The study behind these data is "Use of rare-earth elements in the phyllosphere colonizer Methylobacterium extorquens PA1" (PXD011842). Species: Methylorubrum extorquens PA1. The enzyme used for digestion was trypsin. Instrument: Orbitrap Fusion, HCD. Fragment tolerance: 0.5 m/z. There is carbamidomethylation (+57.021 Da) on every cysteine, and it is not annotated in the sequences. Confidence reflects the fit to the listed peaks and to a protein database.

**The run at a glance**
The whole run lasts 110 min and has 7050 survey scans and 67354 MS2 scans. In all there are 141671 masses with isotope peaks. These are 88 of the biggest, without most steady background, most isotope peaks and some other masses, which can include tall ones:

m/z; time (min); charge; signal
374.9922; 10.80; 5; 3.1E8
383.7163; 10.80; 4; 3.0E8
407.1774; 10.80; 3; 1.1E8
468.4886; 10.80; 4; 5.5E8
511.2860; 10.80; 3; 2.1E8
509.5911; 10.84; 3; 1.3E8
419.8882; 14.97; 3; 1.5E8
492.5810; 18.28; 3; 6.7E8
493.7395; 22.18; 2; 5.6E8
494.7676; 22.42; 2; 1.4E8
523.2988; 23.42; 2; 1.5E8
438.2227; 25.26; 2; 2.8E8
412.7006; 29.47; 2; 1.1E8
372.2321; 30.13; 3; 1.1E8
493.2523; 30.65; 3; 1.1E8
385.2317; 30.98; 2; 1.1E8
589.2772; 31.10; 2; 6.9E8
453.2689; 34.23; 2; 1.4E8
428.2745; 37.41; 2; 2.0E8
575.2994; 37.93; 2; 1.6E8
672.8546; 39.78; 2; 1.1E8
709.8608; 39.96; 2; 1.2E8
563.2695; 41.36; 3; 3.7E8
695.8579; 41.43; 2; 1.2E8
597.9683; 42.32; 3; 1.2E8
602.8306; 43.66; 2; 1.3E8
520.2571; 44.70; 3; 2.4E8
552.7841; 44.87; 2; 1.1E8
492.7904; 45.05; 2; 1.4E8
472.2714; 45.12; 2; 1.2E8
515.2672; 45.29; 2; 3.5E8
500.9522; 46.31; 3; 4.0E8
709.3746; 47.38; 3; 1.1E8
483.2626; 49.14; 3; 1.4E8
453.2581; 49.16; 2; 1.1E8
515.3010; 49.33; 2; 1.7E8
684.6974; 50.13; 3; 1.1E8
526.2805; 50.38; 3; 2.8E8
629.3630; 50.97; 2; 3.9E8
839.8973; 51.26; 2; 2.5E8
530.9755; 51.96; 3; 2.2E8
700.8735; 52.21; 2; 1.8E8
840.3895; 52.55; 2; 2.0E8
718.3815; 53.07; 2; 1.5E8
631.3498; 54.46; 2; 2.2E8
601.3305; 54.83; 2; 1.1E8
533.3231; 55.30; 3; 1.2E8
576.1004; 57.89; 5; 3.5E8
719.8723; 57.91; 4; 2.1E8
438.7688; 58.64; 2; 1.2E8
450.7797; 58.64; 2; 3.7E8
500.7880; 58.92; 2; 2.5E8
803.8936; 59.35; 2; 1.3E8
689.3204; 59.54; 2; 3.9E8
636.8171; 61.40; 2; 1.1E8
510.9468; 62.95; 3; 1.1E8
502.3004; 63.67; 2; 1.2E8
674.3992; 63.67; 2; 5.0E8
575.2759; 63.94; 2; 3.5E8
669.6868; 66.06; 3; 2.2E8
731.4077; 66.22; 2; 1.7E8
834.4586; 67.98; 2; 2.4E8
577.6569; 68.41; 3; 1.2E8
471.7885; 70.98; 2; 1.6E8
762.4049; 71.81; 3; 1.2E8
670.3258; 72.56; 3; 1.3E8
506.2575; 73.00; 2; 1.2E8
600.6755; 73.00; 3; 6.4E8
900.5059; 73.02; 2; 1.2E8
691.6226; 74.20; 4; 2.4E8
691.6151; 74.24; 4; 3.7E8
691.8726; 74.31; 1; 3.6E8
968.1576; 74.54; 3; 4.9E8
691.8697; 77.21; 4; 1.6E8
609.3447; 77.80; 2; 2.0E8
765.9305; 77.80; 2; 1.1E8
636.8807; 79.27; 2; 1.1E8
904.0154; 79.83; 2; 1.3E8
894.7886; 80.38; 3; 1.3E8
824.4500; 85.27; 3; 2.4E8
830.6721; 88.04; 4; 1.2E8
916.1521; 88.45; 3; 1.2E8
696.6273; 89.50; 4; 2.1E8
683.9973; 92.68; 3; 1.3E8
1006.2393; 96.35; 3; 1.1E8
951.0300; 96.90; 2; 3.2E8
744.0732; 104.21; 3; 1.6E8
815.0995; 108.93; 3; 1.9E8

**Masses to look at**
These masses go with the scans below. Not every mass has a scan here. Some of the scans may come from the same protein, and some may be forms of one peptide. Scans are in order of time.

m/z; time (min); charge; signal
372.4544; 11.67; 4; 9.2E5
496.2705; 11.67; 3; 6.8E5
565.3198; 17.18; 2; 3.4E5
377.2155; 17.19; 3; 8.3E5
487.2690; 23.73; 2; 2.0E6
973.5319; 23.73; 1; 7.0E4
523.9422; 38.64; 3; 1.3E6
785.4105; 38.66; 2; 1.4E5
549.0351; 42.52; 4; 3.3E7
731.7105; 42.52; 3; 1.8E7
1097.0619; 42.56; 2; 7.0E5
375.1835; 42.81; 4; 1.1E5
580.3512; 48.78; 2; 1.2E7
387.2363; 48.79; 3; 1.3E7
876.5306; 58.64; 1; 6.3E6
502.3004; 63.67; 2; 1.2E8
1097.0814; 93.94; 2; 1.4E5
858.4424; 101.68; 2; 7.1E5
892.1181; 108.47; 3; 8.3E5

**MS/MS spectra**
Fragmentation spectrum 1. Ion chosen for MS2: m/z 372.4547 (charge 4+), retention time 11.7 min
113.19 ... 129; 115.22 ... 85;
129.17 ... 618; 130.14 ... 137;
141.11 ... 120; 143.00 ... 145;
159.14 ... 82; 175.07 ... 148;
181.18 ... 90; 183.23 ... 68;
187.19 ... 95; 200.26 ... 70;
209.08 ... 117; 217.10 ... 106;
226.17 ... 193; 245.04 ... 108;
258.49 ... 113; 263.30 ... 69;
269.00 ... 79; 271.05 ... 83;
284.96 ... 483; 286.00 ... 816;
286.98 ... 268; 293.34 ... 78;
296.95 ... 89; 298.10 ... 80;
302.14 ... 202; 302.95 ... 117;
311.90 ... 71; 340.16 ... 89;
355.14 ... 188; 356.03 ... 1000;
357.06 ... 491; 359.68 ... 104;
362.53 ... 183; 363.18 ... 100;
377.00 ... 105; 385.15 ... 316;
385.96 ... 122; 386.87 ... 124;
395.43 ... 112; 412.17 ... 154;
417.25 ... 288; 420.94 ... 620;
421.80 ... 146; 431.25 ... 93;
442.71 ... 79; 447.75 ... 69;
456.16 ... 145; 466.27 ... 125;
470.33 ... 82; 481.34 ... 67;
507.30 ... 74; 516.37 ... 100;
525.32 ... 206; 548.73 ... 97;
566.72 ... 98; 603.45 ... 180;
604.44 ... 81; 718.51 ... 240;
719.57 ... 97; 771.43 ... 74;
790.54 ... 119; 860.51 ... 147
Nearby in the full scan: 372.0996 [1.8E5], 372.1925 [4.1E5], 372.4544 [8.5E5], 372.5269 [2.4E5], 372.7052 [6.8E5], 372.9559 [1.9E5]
Fragment ions:
- 175.07: y1+
- 417.25: y3+
- 516.37: y4+
- 603.45: y5+
- 718.51: y6+
- 395.43: y7++
- 860.51: y8+
- 466.27: y9++
- 385.15: b8++
- 442.71: b9++
- 771.43: y7-H2O+
- 340.16: b3-NH3+
- 604.44: y5+ iso1
- 719.57: y6+ iso1
Proposed peptide: LDKAQAAADSVNKR
Confidence: confident
Source protein: Methylenetetrahydrofolate dehydrogenase (mtdA, A0A1P8QVR4, Methylorubrum extorquens)

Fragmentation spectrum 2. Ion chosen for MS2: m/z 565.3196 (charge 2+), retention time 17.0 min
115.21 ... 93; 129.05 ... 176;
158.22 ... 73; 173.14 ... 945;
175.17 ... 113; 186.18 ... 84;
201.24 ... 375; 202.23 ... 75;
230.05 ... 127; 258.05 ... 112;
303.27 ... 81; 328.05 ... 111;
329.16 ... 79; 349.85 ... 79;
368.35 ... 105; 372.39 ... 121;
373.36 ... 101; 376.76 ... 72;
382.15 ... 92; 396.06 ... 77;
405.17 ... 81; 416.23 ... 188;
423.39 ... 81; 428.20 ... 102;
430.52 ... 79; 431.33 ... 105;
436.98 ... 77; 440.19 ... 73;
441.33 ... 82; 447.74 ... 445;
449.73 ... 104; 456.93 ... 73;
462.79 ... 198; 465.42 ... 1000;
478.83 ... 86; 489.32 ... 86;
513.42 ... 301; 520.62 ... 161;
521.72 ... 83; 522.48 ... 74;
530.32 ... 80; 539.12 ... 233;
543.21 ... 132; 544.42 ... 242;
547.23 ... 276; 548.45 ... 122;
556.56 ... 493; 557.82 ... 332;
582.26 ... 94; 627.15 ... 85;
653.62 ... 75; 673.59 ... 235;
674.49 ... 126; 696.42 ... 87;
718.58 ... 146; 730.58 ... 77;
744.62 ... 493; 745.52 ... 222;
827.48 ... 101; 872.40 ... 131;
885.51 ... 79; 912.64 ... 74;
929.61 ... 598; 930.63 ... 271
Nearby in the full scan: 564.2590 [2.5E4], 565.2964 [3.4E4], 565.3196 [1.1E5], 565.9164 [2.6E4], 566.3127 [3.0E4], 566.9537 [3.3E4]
Fragment ions:
- 175.17: y1+
- 303.27: y2+
- 416.23: y3+
- 544.42: y4+
- 673.59: y5+
- 744.62: y6+
- 872.40: y7+
- 436.98: y7++
- 929.61: y8+
- 465.42: y8++
- 201.24: b2+
- 258.05: b3+
- 827.48: b8+
- 158.22: y1-NH3+
- 912.64: y8-NH3+
- 368.35: b4-H2O+
- 440.19: b5-NH3+
- 696.42: b7-H2O+
- 173.14: a2+
- 230.05: a3+
- 556.56: precursor-H2O++
- 674.49: y5+ iso1
- 745.52: y6+ iso1
- 930.63: y8+ iso1
Proposed peptide: SLGQAEQLKR
Confidence: confident
Source protein: DNA starvation/stationary phase protection protein (KEC54_27210, A0A1P8QMF8, Methylorubrum extorquens)

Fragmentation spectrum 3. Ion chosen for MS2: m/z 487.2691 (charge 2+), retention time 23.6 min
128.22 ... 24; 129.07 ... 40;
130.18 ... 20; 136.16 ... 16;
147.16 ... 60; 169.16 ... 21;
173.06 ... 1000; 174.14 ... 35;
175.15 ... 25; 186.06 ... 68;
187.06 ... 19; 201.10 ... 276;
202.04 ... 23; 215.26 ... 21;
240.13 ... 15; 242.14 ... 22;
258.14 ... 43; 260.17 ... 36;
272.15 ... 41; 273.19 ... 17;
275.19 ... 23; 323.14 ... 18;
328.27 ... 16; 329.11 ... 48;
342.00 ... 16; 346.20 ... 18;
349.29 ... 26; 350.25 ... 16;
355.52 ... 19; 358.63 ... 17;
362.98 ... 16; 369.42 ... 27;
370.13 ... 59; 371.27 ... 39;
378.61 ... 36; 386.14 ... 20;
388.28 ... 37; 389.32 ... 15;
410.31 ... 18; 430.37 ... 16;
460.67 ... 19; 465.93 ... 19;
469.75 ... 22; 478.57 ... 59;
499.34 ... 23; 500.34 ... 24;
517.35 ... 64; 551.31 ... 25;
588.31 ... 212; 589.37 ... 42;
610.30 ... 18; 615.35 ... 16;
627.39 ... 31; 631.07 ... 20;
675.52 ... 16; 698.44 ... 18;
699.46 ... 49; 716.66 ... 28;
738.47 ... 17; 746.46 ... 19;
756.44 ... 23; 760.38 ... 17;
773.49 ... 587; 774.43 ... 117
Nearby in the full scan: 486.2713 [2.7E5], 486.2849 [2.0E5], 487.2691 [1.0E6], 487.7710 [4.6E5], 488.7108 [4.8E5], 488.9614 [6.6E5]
Against scan 2, this peptide measures about 156.10 Da lighter. Recurring here: scan 2's b2+ and b3+. Moved by the same mass: scan 2's y2+ to 147.16 (y1+ here), y3+ to 260.17 (y2+ here), y4+ to 388.28 (y3+ here), y5+ to 517.35 (y4+ here), y6+ to 588.31 (y5+ here).
Fragment ions:
- 147.16: y1+
- 260.17: y2+
- 388.28: y3+
- 517.35: y4+
- 588.31: y5+
- 773.49: y7+
- 201.10: b2+
- 258.14: b3+
- 386.14: b4+
- 129.07: y1-H2O+
- 242.14: y2-H2O+
- 499.34: y4-H2O+
- 500.34: y4-NH3+
- 699.46: y6-NH3+
- 756.44: y7-NH3+
- 173.06: a2+
- 589.37: y5+ iso1
- 774.43: y7+ iso1
Proposed peptide: SLGQAEQLK
Confidence: confident
Source protein: DNA starvation/stationary phase protection protein (KEC54_27210, A0A1P8QMF8, Methylorubrum extorquens)

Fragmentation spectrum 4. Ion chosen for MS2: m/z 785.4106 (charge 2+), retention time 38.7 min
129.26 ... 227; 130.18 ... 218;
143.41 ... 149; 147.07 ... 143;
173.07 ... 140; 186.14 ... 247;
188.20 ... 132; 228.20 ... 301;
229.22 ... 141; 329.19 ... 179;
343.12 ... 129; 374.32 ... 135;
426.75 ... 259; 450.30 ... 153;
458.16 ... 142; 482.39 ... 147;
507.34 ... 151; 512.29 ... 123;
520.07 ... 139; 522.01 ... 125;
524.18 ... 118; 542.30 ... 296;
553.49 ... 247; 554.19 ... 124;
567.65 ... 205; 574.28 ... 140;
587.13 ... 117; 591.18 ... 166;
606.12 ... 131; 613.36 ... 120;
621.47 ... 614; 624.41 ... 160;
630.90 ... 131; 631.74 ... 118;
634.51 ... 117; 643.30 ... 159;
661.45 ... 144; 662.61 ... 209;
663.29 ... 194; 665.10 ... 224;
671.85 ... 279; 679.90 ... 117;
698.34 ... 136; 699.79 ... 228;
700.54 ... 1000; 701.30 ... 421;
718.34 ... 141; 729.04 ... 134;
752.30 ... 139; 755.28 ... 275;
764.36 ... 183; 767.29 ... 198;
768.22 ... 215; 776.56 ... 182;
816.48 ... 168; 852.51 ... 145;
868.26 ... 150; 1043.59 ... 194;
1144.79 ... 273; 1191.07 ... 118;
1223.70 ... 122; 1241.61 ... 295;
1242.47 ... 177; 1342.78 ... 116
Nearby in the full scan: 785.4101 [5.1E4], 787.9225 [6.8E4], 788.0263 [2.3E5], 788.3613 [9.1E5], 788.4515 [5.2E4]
Fragment ions:
- 147.07: y1+
- 374.32: y3+
- 700.54: y6+
- 1043.59: y9+
- 1144.79: y10+
- 1241.61: y11+
- 621.47: y11++
- 1342.78: y12+
- 671.85: y12++
- 729.04: y13++
- 228.20: b2+
- 329.19: b3+
- 755.28: b7+
- 1223.70: y11-H2O+
- 624.41: b6-H2O+
- 852.51: b8-H2O+
- 776.56: precursor-H2O++
- 1242.47: y11+ iso1
Proposed peptide: LNTPTDLDPNDVKK
Confidence: confident
Source protein: DNA starvation/stationary phase protection protein (KEC54_27210, A0A1P8QMF8, Methylorubrum extorquens)

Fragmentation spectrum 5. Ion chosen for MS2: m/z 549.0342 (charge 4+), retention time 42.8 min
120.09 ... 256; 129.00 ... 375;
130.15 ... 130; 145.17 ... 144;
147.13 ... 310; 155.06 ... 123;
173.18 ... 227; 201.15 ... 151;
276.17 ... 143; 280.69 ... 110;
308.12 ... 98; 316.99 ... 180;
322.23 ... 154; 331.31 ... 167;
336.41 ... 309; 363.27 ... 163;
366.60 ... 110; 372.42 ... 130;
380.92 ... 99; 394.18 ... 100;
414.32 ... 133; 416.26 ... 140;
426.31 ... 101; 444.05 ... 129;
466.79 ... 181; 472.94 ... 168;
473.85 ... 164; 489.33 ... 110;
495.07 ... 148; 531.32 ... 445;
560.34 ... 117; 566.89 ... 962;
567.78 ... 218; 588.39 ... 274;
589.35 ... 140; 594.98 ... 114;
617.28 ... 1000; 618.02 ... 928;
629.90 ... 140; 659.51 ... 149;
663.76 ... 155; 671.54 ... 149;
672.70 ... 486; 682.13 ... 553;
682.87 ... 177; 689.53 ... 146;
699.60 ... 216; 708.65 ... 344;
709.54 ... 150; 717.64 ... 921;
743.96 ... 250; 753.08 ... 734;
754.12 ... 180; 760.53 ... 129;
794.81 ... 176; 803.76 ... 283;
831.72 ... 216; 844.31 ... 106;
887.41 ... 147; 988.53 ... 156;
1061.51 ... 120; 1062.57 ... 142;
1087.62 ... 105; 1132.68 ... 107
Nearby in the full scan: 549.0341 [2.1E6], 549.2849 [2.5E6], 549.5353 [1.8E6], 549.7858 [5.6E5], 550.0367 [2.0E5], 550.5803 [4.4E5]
Fragment ions:
- 147.13: y1+
- 617.28: y12++
- 753.08: y15++
- 803.76: y16++
- 276.17: b2+
- 489.33: b4+
- 588.39: b5+
- 689.53: b6+
- 129.00: y1-H2O+
- 380.92: b7++ or y7++
- 416.26: b8++ or y8++
- 531.32: y10++ or b10++
- 566.89: y11++ or b11++
- 682.13: y13++ or b13++
- 708.65: b14-H2O++ or y14-H2O++
- 717.64: y14++ or b14++
- 760.53: y7+ or b7+
- 831.72: y8+ or b8+
- 1061.51: y10+ or b10+
- 1132.68: b11+ or y11+
- 120.09: imm. F
- 589.35: b5+ iso1
Proposed peptide: FKVNVTAAETADDASRAEAVK
Confidence: confident
Source protein: Methylenetetrahydrofolate dehydrogenase (mtdA, A0A1P8QVR4, Methylorubrum extorquens)

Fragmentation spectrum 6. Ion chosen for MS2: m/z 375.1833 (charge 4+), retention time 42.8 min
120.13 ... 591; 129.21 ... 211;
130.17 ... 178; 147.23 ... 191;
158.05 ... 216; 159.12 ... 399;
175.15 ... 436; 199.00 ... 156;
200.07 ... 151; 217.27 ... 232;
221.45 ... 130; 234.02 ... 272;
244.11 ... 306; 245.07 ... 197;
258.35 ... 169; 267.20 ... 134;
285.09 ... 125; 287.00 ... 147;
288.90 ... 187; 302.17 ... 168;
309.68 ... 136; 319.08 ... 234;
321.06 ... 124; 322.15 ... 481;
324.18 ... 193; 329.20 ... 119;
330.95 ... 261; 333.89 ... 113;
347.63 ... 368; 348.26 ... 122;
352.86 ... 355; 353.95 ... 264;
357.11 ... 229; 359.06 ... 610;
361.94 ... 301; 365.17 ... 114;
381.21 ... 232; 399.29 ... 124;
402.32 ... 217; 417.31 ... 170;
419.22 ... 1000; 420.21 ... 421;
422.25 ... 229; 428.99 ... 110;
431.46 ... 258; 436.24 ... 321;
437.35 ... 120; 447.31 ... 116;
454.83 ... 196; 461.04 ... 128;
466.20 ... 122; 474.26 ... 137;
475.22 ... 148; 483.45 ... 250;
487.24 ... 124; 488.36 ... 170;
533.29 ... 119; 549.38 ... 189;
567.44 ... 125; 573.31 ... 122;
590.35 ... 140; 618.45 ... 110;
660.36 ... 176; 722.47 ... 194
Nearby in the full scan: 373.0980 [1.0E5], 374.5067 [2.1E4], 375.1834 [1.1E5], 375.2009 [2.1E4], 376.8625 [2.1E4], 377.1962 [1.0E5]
Fragment ions:
- 175.15: y1+
- 322.15: y2+
- 436.24: y3+
- 533.29: y4+
- 590.35: y5+
- 399.29: b3+
- 722.47: b5+
- 361.94: b5++
- 454.83: b7++
- 483.45: b8++
- 244.11: b2-H2O+
- 381.21: b3-H2O+
- 120.13: imm. F
- 159.12: imm. W
- 437.35: y3+ iso1
Proposed peptide: NFHWHVSGPNFR
Confidence: confident
Source protein: DNA starvation/stationary phase protection protein (KEC54_27210, A0A1P8QMF8, Methylorubrum extorquens)

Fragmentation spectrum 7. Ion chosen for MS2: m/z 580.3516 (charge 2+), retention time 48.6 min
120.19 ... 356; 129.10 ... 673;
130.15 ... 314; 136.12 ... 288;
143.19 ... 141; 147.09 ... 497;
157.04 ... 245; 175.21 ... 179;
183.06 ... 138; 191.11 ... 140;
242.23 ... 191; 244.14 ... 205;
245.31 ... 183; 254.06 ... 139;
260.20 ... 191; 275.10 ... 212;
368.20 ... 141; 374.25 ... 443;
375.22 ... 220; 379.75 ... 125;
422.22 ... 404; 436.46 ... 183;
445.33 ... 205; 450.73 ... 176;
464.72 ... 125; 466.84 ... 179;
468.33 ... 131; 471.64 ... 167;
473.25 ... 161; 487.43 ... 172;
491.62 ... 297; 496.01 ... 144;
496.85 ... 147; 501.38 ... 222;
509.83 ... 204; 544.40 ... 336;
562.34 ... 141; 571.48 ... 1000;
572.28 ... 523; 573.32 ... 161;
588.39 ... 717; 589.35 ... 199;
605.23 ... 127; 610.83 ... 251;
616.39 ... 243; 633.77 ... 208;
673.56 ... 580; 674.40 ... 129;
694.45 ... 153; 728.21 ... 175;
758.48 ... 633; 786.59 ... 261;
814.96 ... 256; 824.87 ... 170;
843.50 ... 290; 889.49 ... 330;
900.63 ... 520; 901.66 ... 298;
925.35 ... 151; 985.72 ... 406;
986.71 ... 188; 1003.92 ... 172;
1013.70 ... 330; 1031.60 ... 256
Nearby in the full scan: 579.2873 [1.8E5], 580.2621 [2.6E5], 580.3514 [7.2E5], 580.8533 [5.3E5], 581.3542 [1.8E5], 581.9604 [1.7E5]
Fragment ions:
- 147.09: y1+
- 260.20: y2+
- 374.25: y4+
- 487.43: y5+
- 544.40: y6+
- 466.84: y10++
- 616.39: b6+
- 673.56: b7+
- 786.59: b8+
- 843.50: b9+
- 422.22: b9++
- 900.63: b10+
- 1013.70: b11+
- 242.23: y2-H2O+
- 129.10: a1+
- 571.48: precursor-H2O++
- 120.19: imm. F
- 674.40: b7+ iso1
- 901.66: b10+ iso1
Proposed peptide: RAFGALGIGGLK
Confidence: confident
Source protein: Methylenetetrahydrofolate dehydrogenase (mtdA, A0A1P8QVR4, Methylorubrum extorquens)

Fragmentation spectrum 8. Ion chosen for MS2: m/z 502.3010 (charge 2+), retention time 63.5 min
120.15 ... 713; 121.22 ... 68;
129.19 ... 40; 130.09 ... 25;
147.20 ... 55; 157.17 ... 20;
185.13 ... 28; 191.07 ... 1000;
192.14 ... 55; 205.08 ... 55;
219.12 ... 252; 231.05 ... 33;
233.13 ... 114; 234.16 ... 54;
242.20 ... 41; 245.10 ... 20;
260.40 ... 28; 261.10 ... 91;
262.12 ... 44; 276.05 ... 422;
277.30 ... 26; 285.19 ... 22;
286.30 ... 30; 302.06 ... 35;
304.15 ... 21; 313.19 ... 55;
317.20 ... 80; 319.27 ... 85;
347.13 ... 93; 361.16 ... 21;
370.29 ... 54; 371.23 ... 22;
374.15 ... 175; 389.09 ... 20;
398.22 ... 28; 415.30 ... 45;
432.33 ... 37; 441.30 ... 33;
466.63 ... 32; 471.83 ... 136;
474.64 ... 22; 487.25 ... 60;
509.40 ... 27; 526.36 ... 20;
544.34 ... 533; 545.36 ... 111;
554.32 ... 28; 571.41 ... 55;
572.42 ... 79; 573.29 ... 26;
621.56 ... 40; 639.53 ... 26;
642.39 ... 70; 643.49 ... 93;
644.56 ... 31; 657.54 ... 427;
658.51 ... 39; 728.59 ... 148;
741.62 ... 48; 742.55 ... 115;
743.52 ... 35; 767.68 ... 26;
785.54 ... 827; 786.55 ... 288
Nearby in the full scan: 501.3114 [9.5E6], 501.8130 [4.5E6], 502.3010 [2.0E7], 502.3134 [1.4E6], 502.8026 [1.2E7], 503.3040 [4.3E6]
Relative to scan 7, this peptide measures about 156.10 Da lighter. Recurring here: that scan's y1+, y4+, y5+ and y6+.
Fragment ions:
- 147.20: y1+
- 317.20: y3+
- 374.15: y4+
- 487.25: y5+
- 544.34: y6+
- 657.54: y7+
- 728.59: y8+
- 785.54: y9+
- 219.12: b2+
- 276.05: b3+
- 347.13: b4+
- 129.19: y1-H2O+
- 242.20: y2-H2O+
- 191.07: a2+
- 319.27: a4+
- 120.15: imm. F
- 545.36: y6+ iso1
- 658.51: y7+ iso1
- 786.55: y9+ iso1
Proposed peptide: AFGALGIGGLK
Confidence: confident
Source protein: Methylenetetrahydrofolate dehydrogenase (mtdA, A0A1P8QVR4, Methylorubrum extorquens)

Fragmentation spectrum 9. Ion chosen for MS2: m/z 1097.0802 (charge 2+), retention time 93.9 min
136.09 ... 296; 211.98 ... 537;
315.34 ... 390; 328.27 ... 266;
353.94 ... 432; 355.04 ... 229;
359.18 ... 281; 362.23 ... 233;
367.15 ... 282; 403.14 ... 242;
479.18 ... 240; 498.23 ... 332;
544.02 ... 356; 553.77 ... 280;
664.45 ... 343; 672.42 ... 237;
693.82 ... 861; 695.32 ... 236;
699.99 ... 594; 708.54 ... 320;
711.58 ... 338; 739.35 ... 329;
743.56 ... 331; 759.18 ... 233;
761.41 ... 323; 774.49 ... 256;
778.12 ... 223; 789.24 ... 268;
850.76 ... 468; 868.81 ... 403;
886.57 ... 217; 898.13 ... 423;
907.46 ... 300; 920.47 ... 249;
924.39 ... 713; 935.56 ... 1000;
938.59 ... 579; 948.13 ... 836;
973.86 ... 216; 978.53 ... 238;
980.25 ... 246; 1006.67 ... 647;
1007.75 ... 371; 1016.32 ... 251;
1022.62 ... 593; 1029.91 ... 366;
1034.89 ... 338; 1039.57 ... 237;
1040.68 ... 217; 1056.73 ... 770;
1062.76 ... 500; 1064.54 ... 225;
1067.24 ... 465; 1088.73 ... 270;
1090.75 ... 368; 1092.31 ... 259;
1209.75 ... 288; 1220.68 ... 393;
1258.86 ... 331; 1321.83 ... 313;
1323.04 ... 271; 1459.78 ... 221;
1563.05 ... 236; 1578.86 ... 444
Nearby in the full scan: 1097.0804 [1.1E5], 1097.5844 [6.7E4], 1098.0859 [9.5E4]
Fragment ions: no assignments
Proposed peptide: unknown

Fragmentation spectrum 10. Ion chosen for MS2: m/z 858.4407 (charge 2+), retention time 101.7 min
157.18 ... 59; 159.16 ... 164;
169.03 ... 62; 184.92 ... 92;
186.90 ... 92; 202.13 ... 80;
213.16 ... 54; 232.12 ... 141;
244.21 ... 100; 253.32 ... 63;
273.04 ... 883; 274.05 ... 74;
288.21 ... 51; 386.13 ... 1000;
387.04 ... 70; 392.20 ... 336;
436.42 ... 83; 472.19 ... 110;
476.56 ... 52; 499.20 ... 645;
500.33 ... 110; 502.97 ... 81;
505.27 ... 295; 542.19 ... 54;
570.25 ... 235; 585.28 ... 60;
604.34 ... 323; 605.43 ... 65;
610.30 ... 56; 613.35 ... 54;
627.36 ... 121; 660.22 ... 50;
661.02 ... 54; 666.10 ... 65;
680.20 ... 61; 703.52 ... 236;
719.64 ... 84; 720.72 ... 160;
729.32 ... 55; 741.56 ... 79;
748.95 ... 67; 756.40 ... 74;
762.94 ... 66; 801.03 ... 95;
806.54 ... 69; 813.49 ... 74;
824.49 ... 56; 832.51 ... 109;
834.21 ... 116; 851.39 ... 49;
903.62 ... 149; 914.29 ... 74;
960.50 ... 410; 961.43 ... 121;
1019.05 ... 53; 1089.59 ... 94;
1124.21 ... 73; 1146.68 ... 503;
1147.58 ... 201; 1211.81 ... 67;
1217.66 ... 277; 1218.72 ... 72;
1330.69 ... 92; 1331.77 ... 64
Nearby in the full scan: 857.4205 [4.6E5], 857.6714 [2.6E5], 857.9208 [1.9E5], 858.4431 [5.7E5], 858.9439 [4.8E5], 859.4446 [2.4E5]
Fragment ions:
- 232.12: y2+
- 392.20: y3+
- 505.27: y4+
- 604.34: y5+
- 703.52: y6+
- 832.51: y7+
- 903.62: y8+
- 960.50: y9+
- 1089.59: y10+
- 1146.68: y11+
- 1217.66: y12+
- 1330.69: y13+
- 666.10: y13++
- 202.13: b2+
- 273.04: b3+
- 386.13: b4+
- 499.20: b5+
- 570.25: b6+
- 627.36: b7+
- 756.40: b8+
- 813.49: b9+
- 1211.81: b13+
- 157.18: y1-H2O+
- 387.04: b4+ iso1
- 500.33: b5+ iso1
- 605.43: y5+ iso1
- 961.43: y9+ iso1
- 1147.58: y11+ iso1
- 1218.72: y12+ iso1
- 1331.77: y13+ iso1
Proposed peptide: (carb)-SAALLAGEGAEVVLCGR
Confidence: fairly confident
Source protein: Methylenetetrahydrofolate dehydrogenase (mtdA, A0A1P8QVR4, Methylorubrum extorquens)

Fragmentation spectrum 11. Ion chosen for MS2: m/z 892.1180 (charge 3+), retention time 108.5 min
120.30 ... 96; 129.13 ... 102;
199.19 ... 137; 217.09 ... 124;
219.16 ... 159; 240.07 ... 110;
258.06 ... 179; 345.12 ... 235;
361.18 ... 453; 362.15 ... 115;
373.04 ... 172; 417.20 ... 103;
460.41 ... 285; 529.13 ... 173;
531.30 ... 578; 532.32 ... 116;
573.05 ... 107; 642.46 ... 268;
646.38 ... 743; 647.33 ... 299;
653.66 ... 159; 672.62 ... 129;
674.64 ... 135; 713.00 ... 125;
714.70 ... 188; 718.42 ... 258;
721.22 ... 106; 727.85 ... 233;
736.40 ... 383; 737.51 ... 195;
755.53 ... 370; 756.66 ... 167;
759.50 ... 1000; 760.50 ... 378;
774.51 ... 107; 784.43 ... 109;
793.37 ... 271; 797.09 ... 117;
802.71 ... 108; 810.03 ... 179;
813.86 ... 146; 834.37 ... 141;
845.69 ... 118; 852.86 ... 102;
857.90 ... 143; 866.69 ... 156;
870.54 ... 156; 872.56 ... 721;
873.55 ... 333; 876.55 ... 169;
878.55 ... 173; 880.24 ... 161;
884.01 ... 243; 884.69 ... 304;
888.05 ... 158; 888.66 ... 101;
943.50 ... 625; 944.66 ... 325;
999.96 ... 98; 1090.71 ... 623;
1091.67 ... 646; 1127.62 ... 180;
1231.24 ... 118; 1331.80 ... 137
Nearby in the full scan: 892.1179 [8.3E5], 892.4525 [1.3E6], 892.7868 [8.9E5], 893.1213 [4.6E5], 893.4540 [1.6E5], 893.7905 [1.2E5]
Fragment ions:
- 361.18: y3+
- 460.41: y4+
- 531.30: y5+
- 646.38: y6+
- 759.50: y7+
- 872.56: y8+
- 943.50: y9+
- 1090.71: y10+
- 1331.80: y12+
- 774.51: y14++
- 642.46: b5+
- 755.53: b6+
- 870.54: b7+
- 1127.62: b9+
- 672.62: b11++
- 736.40: b12++
- 866.69: b14++
- 120.30: imm. F
- 362.15: y3+ iso1
- 532.32: y5+ iso1
- 647.33: y6+ iso1
- 756.66: b6+ iso1
- 760.50: y7+ iso1
- 873.55: y8+ iso1
- 944.66: y9+ iso1
Proposed peptide: DYHLLLDEQSEQIFAIIDAVGER
Confidence: confident
Source protein: DNA starvation/stationary phase protection protein (KEC54_27210, A0A1P8QMF8, Methylorubrum extorquens)

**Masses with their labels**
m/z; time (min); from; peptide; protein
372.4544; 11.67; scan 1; LDKAQAAADSVNKR; mtdA
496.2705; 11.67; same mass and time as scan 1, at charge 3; LDKAQAAADSVNKR; mtdA
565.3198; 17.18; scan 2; SLGQAEQLKR; DNA starvation/stationary phase protection protein (A0A1P8QMF8)
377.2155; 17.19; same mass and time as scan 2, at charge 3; SLGQAEQLKR; DNA starvation/stationary phase protection protein (A0A1P8QMF8)
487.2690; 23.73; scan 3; SLGQAEQLK; DNA starvation/stationary phase protection protein (A0A1P8QMF8)
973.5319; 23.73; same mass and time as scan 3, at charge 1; SLGQAEQLK; DNA starvation/stationary phase protection protein (A0A1P8QMF8)
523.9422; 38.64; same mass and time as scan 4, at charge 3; LNTPTDLDPNDVKK; DNA starvation/stationary phase protection protein (A0A1P8QMF8)
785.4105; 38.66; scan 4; LNTPTDLDPNDVKK; DNA starvation/stationary phase protection protein (A0A1P8QMF8)
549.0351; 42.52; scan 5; FKVNVTAAETADDASRAEAVK; mtdA
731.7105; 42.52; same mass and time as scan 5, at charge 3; FKVNVTAAETADDASRAEAVK; mtdA
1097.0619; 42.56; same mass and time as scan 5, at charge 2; FKVNVTAAETADDASRAEAVK; mtdA
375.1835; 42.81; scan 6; NFHWHVSGPNFR; DNA starvation/stationary phase protection protein (A0A1P8QMF8)
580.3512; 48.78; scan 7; RAFGALGIGGLK; mtdA
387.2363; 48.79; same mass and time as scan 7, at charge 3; RAFGALGIGGLK; mtdA
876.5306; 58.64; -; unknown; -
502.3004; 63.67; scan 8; AFGALGIGGLK; mtdA
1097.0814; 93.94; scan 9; unknown; -
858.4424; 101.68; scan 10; (carb)-SAALLAGEGAEVVLCGR; mtdA
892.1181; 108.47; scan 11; DYHLLLDEQSEQIFAIIDAVGER; DNA starvation/stationary phase protection protein (A0A1P8QMF8)

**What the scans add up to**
- Scans 1, 5, 7, 8 and 10: 5 peptides of Methylenetetrahydrofolate dehydrogenase (mtdA, A0A1P8QVR4, Methylorubrum extorquens). These scans cover residues 136-152, 154-188 and 245-256 of its 288 residues.
- Scans 2, 3, 4, 6 and 11: 5 peptides of DNA starvation/stationary phase protection protein (KEC54_27210, A0A1P8QMF8, Methylorubrum extorquens). These scans cover residues 13-26, 47-81 and 92-101 of its 175 residues.